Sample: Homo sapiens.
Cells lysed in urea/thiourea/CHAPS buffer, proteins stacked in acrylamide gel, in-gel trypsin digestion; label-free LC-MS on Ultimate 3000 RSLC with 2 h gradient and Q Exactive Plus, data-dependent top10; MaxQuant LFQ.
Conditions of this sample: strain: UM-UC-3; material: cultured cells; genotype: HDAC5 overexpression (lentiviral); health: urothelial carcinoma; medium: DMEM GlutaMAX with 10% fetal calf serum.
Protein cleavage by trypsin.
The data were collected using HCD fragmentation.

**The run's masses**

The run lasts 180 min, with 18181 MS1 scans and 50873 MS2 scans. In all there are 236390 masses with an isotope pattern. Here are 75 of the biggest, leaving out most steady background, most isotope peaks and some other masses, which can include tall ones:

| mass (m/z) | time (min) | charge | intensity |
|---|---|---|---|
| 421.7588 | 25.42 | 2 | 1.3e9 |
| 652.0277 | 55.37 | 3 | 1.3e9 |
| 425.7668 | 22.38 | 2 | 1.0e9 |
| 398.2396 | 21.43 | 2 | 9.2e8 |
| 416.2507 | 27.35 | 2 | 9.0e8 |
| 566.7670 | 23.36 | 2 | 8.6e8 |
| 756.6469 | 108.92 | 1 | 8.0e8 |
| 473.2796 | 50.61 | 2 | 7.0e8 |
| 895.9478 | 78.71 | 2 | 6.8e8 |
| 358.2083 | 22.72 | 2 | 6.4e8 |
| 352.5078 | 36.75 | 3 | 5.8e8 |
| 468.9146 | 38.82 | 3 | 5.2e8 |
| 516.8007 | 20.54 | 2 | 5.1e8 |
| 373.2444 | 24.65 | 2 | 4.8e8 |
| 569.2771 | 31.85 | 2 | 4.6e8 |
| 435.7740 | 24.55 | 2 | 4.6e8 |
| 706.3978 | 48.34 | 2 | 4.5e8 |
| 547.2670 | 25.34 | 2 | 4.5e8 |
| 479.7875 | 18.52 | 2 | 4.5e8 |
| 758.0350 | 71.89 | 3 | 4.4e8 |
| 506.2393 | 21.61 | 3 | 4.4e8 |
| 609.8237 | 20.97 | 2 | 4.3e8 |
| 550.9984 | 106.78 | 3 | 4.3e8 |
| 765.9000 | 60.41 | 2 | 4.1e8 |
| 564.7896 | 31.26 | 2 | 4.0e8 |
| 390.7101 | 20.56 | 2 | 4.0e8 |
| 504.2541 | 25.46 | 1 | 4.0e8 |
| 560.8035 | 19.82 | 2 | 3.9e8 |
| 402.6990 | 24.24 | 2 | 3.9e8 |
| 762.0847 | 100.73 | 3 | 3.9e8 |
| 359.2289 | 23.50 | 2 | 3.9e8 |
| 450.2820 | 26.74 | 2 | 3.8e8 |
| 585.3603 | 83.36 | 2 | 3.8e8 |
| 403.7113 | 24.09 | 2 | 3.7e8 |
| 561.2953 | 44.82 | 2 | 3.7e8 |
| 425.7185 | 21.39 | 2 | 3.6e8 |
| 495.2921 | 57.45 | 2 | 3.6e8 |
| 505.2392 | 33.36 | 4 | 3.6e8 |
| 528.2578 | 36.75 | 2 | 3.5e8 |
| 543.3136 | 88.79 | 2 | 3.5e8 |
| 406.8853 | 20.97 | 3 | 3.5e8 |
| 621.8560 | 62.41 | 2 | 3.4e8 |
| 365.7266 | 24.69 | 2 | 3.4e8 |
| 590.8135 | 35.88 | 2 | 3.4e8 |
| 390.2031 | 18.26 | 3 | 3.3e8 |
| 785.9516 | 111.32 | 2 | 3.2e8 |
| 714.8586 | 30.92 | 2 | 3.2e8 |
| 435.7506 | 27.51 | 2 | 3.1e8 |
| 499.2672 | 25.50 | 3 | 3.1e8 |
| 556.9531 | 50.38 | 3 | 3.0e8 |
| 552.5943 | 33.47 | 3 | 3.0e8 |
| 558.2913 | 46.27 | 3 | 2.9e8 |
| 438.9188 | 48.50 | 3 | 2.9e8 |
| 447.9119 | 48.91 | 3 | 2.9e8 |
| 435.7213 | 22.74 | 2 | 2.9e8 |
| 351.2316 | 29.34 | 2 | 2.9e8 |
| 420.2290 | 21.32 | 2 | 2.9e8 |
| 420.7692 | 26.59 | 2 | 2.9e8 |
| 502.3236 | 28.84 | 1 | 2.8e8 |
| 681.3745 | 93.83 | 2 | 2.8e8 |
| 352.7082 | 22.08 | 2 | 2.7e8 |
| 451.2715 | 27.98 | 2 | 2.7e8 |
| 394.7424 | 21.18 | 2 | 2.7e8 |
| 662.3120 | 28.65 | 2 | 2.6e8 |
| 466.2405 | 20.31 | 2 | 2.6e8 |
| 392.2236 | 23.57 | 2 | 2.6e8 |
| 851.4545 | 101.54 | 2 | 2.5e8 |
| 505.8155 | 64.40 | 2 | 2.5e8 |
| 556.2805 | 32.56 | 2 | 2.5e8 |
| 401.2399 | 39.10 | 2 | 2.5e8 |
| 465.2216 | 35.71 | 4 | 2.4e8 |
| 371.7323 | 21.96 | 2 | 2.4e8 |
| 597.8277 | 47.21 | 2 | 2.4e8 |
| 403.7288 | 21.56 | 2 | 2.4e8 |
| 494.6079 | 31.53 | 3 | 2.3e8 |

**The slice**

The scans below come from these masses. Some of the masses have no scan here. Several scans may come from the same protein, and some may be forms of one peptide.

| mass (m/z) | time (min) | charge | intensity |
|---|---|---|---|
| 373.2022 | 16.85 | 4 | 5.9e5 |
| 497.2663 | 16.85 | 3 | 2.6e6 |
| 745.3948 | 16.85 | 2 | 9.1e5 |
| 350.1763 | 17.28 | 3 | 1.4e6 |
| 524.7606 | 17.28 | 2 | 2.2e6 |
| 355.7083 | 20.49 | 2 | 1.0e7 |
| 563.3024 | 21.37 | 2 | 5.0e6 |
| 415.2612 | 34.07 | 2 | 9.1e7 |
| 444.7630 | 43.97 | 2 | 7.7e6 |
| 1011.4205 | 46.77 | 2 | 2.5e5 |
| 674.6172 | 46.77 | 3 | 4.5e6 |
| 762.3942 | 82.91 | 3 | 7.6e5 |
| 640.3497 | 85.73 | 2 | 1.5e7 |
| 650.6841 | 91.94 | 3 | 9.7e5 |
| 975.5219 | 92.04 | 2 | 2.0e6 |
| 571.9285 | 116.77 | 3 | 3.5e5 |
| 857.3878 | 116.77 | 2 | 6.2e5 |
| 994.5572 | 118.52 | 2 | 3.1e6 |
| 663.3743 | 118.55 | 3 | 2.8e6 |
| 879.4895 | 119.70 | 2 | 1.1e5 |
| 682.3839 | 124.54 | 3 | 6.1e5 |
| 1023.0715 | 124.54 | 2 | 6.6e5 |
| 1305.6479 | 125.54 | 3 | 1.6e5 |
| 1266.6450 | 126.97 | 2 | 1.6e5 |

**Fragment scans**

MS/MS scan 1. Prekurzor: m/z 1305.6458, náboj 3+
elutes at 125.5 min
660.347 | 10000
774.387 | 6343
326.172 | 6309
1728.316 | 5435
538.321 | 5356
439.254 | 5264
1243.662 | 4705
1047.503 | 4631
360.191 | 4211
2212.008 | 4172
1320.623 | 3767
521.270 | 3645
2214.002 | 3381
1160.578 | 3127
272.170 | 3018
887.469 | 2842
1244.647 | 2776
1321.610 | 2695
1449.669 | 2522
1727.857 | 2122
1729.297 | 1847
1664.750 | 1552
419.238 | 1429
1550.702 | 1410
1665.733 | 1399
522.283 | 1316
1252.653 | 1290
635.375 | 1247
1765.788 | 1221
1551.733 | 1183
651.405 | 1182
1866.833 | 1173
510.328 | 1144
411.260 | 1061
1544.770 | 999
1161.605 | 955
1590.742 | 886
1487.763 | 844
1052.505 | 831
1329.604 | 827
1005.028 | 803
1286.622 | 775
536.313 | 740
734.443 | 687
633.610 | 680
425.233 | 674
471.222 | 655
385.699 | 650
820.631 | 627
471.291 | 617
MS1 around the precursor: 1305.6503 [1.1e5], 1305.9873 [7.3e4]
Sequences that fit:
- VYPVPDLLVIADKYDPFTTTNTEC[Carbamidomethyl]LC[Carbamidomethyl]INPGSFPR selected as M+2: 90%
Peak annotations:
272.170: y2
326.172: internal-PDL
360.191: b3
419.238: y3
439.254: internal-PDLL
538.321: internal-PDLLV
635.375: internal-PVPDLL
651.405: internal-PDLLVI
660.347: y6
774.387: y7
887.469: y8
1047.503: y9
1160.578: y10
1320.623: y11
1449.669: y12
1550.702: y13
1664.750: y14
1727.857: y30++
1765.788: y15
1866.833: y16
2212.008: y19

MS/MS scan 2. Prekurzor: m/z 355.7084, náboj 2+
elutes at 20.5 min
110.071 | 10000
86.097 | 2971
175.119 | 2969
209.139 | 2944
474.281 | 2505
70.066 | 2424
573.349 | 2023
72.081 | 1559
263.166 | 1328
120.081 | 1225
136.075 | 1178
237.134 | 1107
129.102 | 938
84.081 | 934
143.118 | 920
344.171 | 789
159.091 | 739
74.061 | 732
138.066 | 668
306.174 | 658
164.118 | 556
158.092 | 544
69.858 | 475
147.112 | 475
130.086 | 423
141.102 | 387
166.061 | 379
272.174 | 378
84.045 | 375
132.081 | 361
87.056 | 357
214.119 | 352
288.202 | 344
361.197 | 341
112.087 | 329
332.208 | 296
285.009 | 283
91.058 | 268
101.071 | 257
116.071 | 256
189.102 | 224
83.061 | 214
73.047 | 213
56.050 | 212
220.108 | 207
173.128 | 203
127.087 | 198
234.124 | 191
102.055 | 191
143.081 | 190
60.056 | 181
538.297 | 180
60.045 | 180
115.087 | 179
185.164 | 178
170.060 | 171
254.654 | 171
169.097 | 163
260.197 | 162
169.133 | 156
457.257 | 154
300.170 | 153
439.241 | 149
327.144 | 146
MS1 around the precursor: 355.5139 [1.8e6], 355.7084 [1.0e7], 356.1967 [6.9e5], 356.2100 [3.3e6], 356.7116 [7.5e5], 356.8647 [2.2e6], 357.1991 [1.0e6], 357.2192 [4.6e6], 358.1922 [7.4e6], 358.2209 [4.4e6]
Sequences that fit:
- AGPGRPR: 70%
Peak annotations:
70.066: immonium P
101.071: a2
112.087: immonium R-NH3
158.092: y1-NH3
175.119: y1
272.174: y2
439.241: b5

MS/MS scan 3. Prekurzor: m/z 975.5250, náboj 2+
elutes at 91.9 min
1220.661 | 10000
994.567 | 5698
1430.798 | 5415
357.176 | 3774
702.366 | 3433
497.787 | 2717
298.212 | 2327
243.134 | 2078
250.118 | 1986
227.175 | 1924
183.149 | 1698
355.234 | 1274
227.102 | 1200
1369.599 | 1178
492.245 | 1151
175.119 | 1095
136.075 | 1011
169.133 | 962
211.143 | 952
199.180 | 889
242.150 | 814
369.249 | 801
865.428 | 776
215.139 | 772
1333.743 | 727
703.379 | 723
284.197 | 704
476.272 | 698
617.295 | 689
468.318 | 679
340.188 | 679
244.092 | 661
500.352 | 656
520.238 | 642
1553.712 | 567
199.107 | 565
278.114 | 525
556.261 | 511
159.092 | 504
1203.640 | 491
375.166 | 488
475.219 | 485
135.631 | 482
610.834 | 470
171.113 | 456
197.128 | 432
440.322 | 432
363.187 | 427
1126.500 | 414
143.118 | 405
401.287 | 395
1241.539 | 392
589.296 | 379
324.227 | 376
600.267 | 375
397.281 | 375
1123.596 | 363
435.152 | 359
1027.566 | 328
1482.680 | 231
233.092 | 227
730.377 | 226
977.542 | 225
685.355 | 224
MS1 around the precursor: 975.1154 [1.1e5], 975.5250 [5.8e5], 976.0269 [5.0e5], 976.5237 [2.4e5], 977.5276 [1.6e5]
Sequences that fit:
- LENYPIPEPGPNEVLLR: 99%
Peak annotations:
136.075: immonium Y
175.119: y1
183.149: internal-PI-CO
199.107: internal-PE-CO
199.180: internal-LL-CO
211.143: internal-PI
215.139: a2
227.102: internal-PE
227.175: internal-LL
243.134: b2
244.092: internal-EN
250.118: internal-NY-CO
278.114: internal-NY
340.188: internal-IPE
357.176: b3
375.166: internal-NYP
401.287: y3
492.245: a4
497.787: y9++
500.352: y4
520.238: b4
589.296: a5
600.267: b5-NH3
610.834: y11++
617.295: b5
730.377: b6
977.542: y9-NH3
994.567: y9
1203.640: y11-NH3
1220.661: y11
1333.743: y12
1430.798: y13

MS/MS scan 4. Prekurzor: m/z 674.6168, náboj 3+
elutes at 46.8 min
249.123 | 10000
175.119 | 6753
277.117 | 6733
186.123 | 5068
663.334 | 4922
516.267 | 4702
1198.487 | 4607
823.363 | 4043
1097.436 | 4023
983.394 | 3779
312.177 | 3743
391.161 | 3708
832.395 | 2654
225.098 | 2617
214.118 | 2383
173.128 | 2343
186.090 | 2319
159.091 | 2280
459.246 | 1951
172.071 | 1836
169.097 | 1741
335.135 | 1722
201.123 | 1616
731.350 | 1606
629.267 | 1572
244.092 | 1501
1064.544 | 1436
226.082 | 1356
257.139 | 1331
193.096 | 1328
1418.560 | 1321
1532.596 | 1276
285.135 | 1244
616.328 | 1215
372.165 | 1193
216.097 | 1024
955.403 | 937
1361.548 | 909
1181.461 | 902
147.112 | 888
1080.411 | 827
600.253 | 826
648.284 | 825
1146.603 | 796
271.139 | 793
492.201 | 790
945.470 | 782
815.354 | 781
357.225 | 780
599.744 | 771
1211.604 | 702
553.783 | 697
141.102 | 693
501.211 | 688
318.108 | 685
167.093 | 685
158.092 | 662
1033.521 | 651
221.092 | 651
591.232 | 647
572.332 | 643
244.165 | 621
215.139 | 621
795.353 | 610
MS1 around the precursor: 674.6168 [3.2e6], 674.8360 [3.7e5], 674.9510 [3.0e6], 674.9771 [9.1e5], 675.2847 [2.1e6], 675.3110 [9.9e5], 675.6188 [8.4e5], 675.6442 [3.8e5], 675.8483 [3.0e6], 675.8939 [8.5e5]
Sequences that fit:
- FENVNGYTNC[Carbamidomethyl]C[Carbamidomethyl]FGFHR: 99%
Peak annotations:
158.092: y1-NH3
172.071: internal-NG
175.119: y1
186.123: internal-NV-CO
193.096: internal-GY-CO
214.118: internal-NV
216.097: internal-TN
221.092: internal-GY
226.082: internal-EN-H2O
244.092: internal-EN
249.123: a2
257.139: internal-FH-CO
271.139: internal-VNG
277.117: b2
285.135: internal-FH
312.177: y2
335.135: internal-NGY
391.161: b3
459.246: y3
492.201: y7++
516.267: y4
591.232: y9-NH3++
599.744: y9++
663.334: y5
823.363: y6
983.394: y7
1080.411: y8-NH3
1097.436: y8
1181.461: b10-H2O
1198.487: y9
1361.548: y10
1418.560: y11

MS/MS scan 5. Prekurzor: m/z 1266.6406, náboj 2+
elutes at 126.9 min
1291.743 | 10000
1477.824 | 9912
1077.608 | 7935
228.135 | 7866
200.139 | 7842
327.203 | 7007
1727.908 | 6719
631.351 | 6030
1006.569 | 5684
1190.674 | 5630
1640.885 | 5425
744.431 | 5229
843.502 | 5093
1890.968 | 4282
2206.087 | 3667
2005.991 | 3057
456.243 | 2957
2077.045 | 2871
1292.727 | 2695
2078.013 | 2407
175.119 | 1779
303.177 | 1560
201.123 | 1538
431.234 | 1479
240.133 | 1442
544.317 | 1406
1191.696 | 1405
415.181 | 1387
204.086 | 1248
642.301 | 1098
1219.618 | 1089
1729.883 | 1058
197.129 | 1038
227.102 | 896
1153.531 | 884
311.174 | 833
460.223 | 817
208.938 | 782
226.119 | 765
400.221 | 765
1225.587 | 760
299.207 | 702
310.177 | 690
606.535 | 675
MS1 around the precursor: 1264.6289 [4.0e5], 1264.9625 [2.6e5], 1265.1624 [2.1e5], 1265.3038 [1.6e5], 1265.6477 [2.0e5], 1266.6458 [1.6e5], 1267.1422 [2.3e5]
Sequences that fit:
- NLVEADYSYWTLAYVISLQGAR: 99%
Peak annotations:
175.119: y1
200.139: a2
201.123: internal-IS
228.135: b2
299.207: a3
303.177: y3
310.177: b3-NH3
327.203: b3
415.181: internal-VEAD
431.234: y4
456.243: b4
544.317: y5
631.351: y6
642.301: b6
744.431: y7
843.502: y8
1006.569: y9
1077.608: y10
1190.674: y11
1291.743: y12
1477.824: y13
1640.885: y14
1727.908: y15
1890.968: y16
2005.991: y17
2077.045: y18
2206.087: y19

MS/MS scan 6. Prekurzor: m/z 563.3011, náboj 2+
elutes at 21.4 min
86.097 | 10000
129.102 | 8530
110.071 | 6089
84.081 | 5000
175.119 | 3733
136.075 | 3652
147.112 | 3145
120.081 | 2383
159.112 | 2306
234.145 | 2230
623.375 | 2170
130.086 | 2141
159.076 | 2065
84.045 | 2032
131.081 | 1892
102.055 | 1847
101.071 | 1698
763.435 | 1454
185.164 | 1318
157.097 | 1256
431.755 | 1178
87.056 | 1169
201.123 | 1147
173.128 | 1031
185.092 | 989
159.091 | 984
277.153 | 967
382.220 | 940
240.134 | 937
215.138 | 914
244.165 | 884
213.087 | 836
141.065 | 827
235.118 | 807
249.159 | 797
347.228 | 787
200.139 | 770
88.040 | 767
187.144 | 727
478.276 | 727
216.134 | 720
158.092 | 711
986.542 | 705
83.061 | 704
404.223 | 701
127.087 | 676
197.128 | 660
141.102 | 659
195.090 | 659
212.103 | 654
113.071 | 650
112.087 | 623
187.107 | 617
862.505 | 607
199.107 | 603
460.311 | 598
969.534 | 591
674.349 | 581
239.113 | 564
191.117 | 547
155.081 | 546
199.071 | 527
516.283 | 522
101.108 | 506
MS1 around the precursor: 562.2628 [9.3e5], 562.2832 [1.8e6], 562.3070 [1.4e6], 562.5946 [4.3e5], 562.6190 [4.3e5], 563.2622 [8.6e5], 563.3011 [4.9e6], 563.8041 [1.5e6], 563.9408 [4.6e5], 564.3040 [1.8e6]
Sequences that fit:
- ASVGM[Carbamidomethyl]YLISK: 60%
Peak annotations:
84.081: immonium K-NH3
86.097: immonium L/I
101.108: immonium K
129.102: y1-H2O
130.086: y1-NH3
131.081: a2
136.075: immonium Y
141.065: b2-H2O
147.112: y1
159.076: b2
216.134: y2-H2O
234.145: y2
240.134: b3-H2O
347.228: y3
460.311: y4
623.375: y5

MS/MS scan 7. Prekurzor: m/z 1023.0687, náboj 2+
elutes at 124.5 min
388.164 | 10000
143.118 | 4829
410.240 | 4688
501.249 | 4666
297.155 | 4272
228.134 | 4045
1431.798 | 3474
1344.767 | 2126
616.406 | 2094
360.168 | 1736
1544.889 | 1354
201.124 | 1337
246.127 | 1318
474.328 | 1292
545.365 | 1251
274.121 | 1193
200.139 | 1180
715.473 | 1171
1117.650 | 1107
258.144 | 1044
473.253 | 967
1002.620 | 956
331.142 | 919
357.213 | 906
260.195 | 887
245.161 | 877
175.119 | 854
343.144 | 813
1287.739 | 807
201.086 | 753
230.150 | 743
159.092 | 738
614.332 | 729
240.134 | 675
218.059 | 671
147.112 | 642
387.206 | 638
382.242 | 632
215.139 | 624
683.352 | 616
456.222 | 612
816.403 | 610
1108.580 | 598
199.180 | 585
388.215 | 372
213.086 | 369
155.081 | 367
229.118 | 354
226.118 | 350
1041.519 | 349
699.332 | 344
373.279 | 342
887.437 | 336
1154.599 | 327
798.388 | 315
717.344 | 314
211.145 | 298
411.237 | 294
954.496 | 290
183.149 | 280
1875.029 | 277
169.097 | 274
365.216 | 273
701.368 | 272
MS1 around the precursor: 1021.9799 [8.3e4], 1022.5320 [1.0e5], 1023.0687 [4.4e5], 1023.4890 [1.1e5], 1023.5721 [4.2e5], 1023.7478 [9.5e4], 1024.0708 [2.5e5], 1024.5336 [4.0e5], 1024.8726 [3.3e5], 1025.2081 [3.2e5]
Sequences that fit:
- [Carbamidomethyl]-IGC[Carbamidomethyl]LLSGGLDSSLVAATLLK: 90%
Peak annotations:
143.118: a1
147.112: y1
200.139: a2
201.124: internal-LS
215.139: internal-TL
218.059: internal-GC[Carbamidomethyl]
228.134: b2
229.118: internal-LD
240.134: internal-LSG-H2O
246.127: internal-C[Carbamidomethyl]L-CO
258.144: internal-LSG
260.195: y2
274.121: internal-C[Carbamidomethyl]L
331.142: internal-GC[Carbamidomethyl]L
357.213: internal-AATL
360.168: a3
373.279: y3
387.206: internal-C[Carbamidomethyl]LL
388.164: b3
473.253: a4
474.328: y4
501.249: b4
545.365: y5
614.332: b5
616.406: y6
683.352: b6-H2O
701.368: b6
715.473: y7
1002.620: y10
1117.650: y11
1287.739: y13
1344.767: y14
1431.798: y15
1544.889: y16
1875.029: y19

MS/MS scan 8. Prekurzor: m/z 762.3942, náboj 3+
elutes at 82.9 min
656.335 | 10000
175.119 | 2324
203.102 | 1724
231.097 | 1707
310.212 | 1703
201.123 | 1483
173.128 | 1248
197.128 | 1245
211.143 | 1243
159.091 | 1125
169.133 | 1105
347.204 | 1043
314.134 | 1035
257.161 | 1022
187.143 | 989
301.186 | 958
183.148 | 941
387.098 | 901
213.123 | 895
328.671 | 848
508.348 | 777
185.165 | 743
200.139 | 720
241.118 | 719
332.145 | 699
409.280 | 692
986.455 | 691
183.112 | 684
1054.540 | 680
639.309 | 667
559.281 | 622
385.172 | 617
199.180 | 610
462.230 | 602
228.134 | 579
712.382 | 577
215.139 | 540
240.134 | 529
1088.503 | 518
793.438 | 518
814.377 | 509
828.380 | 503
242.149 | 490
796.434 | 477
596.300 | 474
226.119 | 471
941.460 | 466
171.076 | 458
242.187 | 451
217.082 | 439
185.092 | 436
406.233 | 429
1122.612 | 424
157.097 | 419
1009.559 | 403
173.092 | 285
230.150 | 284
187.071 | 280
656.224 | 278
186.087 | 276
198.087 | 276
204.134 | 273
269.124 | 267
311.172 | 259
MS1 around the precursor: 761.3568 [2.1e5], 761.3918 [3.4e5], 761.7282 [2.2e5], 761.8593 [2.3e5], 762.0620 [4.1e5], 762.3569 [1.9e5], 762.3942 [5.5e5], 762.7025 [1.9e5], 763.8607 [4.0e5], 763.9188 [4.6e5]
Sequences that fit:
- TETAPLVVVVSTTGTGDPPDTAR selected as M+1: 90%
Peak annotations:
173.092: internal-TA
175.119: y1
183.148: internal-PL-CO
203.102: a2
211.143: internal-PL
217.082: internal-DT
231.097: b2
310.212: internal-PLV
314.134: b3-H2O
328.671: y6++
332.145: b3
347.204: y3
385.172: b4-H2O
409.280: internal-PLVV
462.230: y4
508.348: internal-PLVVV
559.281: y5
639.309: y6-NH3
656.335: y6
712.382: b7
793.438: b8-H2O
828.380: y8
986.455: y10

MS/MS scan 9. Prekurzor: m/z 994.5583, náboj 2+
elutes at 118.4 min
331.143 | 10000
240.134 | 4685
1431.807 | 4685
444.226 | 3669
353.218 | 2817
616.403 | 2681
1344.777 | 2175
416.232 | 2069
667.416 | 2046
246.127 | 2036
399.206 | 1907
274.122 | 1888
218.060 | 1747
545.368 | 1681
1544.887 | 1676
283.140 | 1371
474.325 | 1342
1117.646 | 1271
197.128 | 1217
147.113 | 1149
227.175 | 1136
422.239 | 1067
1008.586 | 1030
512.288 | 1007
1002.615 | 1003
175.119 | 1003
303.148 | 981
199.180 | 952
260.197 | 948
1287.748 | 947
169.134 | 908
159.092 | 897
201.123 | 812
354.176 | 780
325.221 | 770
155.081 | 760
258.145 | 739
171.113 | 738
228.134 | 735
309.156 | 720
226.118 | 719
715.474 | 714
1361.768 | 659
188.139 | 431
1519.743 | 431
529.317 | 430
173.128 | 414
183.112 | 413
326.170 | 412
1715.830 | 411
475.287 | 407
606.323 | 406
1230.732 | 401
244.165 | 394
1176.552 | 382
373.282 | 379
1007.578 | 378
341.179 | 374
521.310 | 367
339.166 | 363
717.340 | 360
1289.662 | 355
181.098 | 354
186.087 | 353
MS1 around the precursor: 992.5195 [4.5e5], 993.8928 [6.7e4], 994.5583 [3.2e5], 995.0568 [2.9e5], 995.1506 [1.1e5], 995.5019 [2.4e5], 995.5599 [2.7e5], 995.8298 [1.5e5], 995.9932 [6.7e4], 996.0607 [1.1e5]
Relative to scan 7, this peptide measures about 57.02 Da lighter. The peaks in common include scan 7's y6, y7, y10, y11, y13, y14, y15 and y16. Moved by the same mass: that scan's b2 to 171.113, b3 to 331.143, b4 to 444.226.
Sequences that fit:
- IGC[Carbamidomethyl]LLSGGLDSSLVAATLLK: 99%
Peak annotations:
147.113: y1
171.113: b2
173.128: internal-LS-CO
183.112: internal-LS-H2O
199.180: internal-LL-CO
201.123: internal-LS
218.060: internal-GC[Carbamidomethyl]
227.175: internal-LL
228.134: internal-GGL
240.134: internal-LSG-H2O
246.127: internal-C[Carbamidomethyl]L-CO
258.145: internal-LSG
260.197: y2
274.122: internal-C[Carbamidomethyl]L
303.148: a3
331.143: b3
373.282: y3
416.232: a4
444.226: b4
474.325: y4
545.368: y5
616.403: y6
715.474: y7
1002.615: y10
1117.646: y11
1230.732: y12
1287.748: y13
1344.777: y14
1431.807: y15
1544.887: y16

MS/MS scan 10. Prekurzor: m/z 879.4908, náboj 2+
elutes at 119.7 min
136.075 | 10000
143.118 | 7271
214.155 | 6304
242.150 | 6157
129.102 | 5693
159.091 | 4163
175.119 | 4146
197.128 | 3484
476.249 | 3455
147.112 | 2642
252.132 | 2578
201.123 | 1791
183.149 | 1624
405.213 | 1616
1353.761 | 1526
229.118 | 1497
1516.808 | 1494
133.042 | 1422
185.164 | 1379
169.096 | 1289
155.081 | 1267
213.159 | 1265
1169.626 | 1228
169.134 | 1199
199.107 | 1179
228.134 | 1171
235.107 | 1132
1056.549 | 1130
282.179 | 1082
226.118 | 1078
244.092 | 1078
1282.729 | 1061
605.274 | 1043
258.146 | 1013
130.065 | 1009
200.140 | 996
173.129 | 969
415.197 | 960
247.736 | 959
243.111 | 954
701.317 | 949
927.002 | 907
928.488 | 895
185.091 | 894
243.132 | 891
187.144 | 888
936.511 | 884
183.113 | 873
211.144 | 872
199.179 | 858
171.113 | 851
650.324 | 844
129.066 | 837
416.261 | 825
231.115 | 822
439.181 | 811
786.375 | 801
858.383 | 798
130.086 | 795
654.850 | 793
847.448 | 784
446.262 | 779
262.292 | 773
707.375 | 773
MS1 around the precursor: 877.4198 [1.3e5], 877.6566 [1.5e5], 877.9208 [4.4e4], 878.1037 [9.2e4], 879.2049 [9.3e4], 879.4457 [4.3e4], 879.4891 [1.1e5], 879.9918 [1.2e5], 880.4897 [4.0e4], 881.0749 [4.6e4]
Sequences that fit:
- [Carbamidomethyl]-LAYAIIQFLHDQLR: 85%
Peak annotations:
136.075: immonium Y
143.118: a1
171.113: b1
175.119: y1
214.155: a2
235.107: internal-AY
242.150: b2
244.092: internal-DQ
405.213: b3
416.261: y3
476.249: b4
650.324: y5-H2O
928.488: y7
1056.549: y8
1169.626: y9
1282.729: y10
1353.761: y11
1516.808: y12

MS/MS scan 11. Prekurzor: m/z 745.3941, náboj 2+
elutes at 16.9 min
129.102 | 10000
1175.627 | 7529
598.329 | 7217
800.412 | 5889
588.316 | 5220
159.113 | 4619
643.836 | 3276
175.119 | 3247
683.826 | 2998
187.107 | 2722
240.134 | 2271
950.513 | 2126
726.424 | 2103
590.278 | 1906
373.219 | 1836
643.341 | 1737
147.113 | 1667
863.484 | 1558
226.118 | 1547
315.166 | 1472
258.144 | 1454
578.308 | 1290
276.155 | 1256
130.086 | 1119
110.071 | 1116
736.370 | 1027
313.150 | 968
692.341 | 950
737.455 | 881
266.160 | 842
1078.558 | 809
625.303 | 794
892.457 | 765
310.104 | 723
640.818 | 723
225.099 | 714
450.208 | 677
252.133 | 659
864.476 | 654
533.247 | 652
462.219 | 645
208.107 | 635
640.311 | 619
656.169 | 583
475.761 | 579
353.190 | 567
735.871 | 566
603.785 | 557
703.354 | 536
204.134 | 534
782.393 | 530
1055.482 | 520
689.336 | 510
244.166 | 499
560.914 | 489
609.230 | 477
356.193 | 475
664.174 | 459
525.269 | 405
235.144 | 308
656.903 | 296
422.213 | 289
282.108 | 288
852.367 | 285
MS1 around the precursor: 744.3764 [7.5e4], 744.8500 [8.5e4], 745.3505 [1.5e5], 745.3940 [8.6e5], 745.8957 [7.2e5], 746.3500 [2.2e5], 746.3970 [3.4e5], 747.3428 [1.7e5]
Sequences that fit:
- SVQPQSHKPQPTR: 99%
Peak annotations:
110.071: immonium H
159.113: a2
175.119: y1
187.107: b2
225.099: internal-SH
226.118: internal-QP
266.160: internal-HK
313.150: internal-PQS
315.166: b3
353.190: internal-SHK
356.193: y3-NH3
373.219: y3
450.208: internal-PQSH
475.761: y8++
588.316: y10++
598.329: y5
643.341: y11-H2O++
643.836: y11-NH3++
726.424: y6
863.484: y7
892.457: b8
950.513: y8
1175.627: y10

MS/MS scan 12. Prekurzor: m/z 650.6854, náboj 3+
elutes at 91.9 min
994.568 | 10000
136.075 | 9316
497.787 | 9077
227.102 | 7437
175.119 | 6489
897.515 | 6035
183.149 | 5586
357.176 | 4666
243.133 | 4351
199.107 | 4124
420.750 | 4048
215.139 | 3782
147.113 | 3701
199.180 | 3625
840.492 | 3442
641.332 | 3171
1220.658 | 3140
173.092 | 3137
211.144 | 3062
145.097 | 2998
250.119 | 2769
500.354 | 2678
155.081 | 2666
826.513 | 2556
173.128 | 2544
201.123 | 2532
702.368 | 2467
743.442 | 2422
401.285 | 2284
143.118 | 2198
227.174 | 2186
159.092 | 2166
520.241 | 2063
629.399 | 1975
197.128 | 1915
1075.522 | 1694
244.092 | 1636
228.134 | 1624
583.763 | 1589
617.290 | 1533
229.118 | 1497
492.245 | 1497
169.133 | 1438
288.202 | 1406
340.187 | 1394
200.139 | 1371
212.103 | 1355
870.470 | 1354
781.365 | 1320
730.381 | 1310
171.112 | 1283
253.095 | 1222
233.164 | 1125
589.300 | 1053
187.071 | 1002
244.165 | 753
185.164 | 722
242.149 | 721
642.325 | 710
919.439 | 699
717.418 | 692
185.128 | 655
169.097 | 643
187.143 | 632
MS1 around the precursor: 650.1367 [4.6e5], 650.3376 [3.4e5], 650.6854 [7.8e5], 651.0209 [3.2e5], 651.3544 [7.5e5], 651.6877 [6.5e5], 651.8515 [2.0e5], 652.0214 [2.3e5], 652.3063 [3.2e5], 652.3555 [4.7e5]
The same neutral mass as scan 3, at another charge and at about the same time. The peaks in common include that scan's b5, b6, y1, y3, y4, y9, y9++ and y11.
Sequences that fit:
- LENYPIPEPGPNEVLLR: 99%
Peak annotations:
136.075: immonium Y
155.081: internal-PG
175.119: y1
183.149: internal-PI-CO
199.107: internal-PE-CO
199.180: internal-LL-CO
201.123: internal-EV-CO
211.144: internal-PI
212.103: internal-PN
215.139: a2
227.102: internal-PE
227.174: internal-LL
229.118: internal-EV
243.133: b2
244.092: internal-EN
288.202: y2
340.187: internal-IPE
357.176: b3
401.285: y3
420.750: y7++
492.245: a4
497.787: y9++
500.354: y4
520.241: b4
589.300: a5
617.290: b5
629.399: y5
730.381: b6
743.442: y6
840.492: y7
897.515: y8
994.568: y9
1220.658: y11

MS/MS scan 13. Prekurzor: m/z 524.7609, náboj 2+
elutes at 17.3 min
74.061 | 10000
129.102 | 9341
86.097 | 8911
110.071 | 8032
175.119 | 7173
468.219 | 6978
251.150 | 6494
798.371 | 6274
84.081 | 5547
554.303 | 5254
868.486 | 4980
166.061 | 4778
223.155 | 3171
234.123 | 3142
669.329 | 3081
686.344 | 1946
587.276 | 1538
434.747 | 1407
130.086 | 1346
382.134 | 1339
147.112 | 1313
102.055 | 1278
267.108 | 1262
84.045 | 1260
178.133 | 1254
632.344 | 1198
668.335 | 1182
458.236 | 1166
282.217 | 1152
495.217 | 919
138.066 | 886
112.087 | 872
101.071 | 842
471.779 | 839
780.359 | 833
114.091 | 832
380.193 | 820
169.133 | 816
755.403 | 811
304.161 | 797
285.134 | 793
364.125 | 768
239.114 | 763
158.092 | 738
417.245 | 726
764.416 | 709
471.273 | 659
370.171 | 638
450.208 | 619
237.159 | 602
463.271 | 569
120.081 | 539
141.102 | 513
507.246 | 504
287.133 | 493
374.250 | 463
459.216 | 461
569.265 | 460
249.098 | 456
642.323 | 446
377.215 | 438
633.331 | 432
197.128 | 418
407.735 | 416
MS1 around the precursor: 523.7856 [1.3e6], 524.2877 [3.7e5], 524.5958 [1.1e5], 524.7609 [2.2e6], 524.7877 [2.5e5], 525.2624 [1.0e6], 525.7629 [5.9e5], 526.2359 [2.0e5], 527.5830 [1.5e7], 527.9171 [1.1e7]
Sequences that fit:
- LHEDHLER: 99%
Peak annotations:
84.045: immonium E-H2O
86.097: immonium L/I
102.055: immonium E
110.071: immonium H
112.087: immonium R-NH3
158.092: y1-NH3
175.119: y1
223.155: a2
239.114: internal-HE-CO
249.098: internal-HE-H2O
251.150: b2
267.108: internal-HE
287.133: y2-NH3
304.161: y2
364.125: internal-HED-H2O
380.193: b3
382.134: internal-HED
417.245: y3
459.216: y7-H2O++
468.219: y7++
495.217: b4
554.303: y4
669.329: y5
780.359: y6-H2O
798.371: y6

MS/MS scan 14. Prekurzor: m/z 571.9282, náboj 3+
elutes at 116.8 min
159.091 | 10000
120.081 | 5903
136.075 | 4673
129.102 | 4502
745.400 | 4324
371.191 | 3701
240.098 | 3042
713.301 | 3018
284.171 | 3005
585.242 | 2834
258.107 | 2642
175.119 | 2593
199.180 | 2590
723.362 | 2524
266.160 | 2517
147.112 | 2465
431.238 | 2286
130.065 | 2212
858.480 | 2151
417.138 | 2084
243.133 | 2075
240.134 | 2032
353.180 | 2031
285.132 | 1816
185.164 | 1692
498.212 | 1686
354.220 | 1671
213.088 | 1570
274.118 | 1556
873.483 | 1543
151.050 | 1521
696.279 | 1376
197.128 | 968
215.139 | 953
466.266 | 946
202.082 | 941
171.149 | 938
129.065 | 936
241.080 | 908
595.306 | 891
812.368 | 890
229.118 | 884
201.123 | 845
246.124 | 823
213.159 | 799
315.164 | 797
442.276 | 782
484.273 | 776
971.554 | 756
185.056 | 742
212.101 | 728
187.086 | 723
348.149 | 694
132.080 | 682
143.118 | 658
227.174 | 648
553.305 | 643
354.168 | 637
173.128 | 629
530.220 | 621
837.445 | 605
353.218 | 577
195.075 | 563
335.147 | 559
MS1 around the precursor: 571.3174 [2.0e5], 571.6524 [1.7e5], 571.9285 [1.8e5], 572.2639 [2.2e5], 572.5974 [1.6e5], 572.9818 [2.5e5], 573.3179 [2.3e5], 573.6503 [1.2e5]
Sequences that fit:
- DDWLVSWVQSYC[Carbamidomethyl]R: 99%
Peak annotations:
136.075: immonium Y
159.091: immonium W
175.119: y1
315.164: internal-VQS
335.147: y2
348.149: y5-H2O++
417.138: b3
498.212: y3
530.220: b4
585.242: y4
696.279: y5-NH3
713.301: y5
812.368: y6
Probable co-eluting peptide: QEIIEQLLSNIFHK [z=3] - y1 147.112, b2 258.107, y2 284.171, b3 371.191, y3 431.238, b4 484.273, y6 745.400, y7 858.480

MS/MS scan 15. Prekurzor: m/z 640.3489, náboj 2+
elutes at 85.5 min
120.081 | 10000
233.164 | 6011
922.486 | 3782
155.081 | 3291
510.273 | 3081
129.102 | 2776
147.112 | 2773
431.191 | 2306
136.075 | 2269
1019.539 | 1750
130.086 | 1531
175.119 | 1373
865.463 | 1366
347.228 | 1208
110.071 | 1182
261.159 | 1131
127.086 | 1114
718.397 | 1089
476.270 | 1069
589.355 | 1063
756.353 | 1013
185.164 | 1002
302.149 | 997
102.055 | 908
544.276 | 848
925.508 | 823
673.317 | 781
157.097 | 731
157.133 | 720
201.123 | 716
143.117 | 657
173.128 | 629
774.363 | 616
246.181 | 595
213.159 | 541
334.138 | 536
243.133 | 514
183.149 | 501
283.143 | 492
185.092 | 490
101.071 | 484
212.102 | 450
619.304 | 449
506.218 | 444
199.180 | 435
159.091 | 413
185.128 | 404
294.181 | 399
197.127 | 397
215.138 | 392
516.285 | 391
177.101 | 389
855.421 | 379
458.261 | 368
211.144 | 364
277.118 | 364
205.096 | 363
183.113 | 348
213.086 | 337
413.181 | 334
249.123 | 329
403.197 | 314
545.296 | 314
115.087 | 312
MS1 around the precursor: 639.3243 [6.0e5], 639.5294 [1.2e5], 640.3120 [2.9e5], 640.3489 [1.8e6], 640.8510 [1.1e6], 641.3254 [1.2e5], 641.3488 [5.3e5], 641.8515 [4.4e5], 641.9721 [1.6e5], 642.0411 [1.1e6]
Sequences that fit:
- LFPGFEIETVK: 99%
Peak annotations:
102.055: immonium E
120.081: immonium F
127.086: internal-PG-CO
129.102: y1-H2O
130.086: y1-NH3
147.112: y1
155.081: internal-PG
173.128: internal-TV-CO
177.101: internal-GF-CO
183.113: internal-TV-H2O
201.123: internal-TV
205.096: internal-GF
215.138: internal-EI-CO
233.164: a2
243.133: internal-EI
246.181: y2
249.123: internal-FE-CO
261.159: b2
277.118: internal-FE
302.149: internal-FPG
334.138: internal-GFE
347.228: y3
431.191: internal-PGFE
458.261: y4-H2O
476.270: y4
510.273: y9++
544.276: internal-PGFEI
589.355: y5
673.317: internal-PGFEIE
718.397: y6
865.463: y7
922.486: y8
1019.539: y9

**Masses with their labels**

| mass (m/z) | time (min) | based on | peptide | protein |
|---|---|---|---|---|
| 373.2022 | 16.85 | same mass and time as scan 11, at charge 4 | SVQPQSHKPQPTR | LARP1 |
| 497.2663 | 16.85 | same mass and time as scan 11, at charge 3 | SVQPQSHKPQPTR | LARP1 |
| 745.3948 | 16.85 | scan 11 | SVQPQSHKPQPTR | LARP1 |
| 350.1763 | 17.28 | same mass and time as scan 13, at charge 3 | LHEDHLER | EXOSC4 |
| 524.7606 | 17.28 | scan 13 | LHEDHLER | EXOSC4 |
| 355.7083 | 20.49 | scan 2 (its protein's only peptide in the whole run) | AGPGRPR (uncertain) | SDK1, if the peptide is right (rests on one peptide) |
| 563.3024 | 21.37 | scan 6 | ASVGM[Carbamidomethyl]YLISK (uncertain) | ASNS, if the peptide is right |
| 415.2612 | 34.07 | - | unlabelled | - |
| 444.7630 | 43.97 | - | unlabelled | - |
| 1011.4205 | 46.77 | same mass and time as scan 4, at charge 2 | FENVNGYTNC[Carbamidomethyl]C[Carbamidomethyl]FGFHR | ASNS |
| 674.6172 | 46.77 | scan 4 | FENVNGYTNC[Carbamidomethyl]C[Carbamidomethyl]FGFHR | ASNS |
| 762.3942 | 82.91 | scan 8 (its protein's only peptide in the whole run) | TETAPLVVVVSTTGTGDPPDTAR selected as M+1 | MTRR (rests on one peptide) |
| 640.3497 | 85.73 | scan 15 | LFPGFEIETVK | ASNS |
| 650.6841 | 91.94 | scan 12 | LENYPIPEPGPNEVLLR | SORD |
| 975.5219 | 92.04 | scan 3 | LENYPIPEPGPNEVLLR | SORD |
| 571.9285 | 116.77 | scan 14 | DDWLVSWVQSYC[Carbamidomethyl]R | PRKDC |
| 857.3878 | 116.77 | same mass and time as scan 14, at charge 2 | DDWLVSWVQSYC[Carbamidomethyl]R | PRKDC |
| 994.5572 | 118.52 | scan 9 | IGC[Carbamidomethyl]LLSGGLDSSLVAATLLK | ASNS |
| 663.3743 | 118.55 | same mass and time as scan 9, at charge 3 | IGC[Carbamidomethyl]LLSGGLDSSLVAATLLK | ASNS |
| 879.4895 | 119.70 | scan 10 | [Carbamidomethyl]-LAYAIIQFLHDQLR | SGTA |
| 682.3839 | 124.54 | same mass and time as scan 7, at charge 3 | [Carbamidomethyl]-IGC[Carbamidomethyl]LLSGGLDSSLVAATLLK | ASNS |
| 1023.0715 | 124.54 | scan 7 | [Carbamidomethyl]-IGC[Carbamidomethyl]LLSGGLDSSLVAATLLK | ASNS |
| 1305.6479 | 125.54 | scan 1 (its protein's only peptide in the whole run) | VYPVPDLLVIADKYDPFTTTNTEC[Carbamidomethyl]LC[Carbamidomethyl]INPGSFPR selected as M+2 | POLE2 (rests on one peptide) |
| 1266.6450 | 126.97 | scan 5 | NLVEADYSYWTLAYVISLQGAR | COLGALT1 |

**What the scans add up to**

- Scans 4, 7, 9 and 15: 3 peptides of Asparagine synthetase [glutamine-hydrolyzing] (ASNS, P08243). These scans cover residues 34-49, 222-232 and 253-272 of its 561 residues. Scan 6 may belong here too.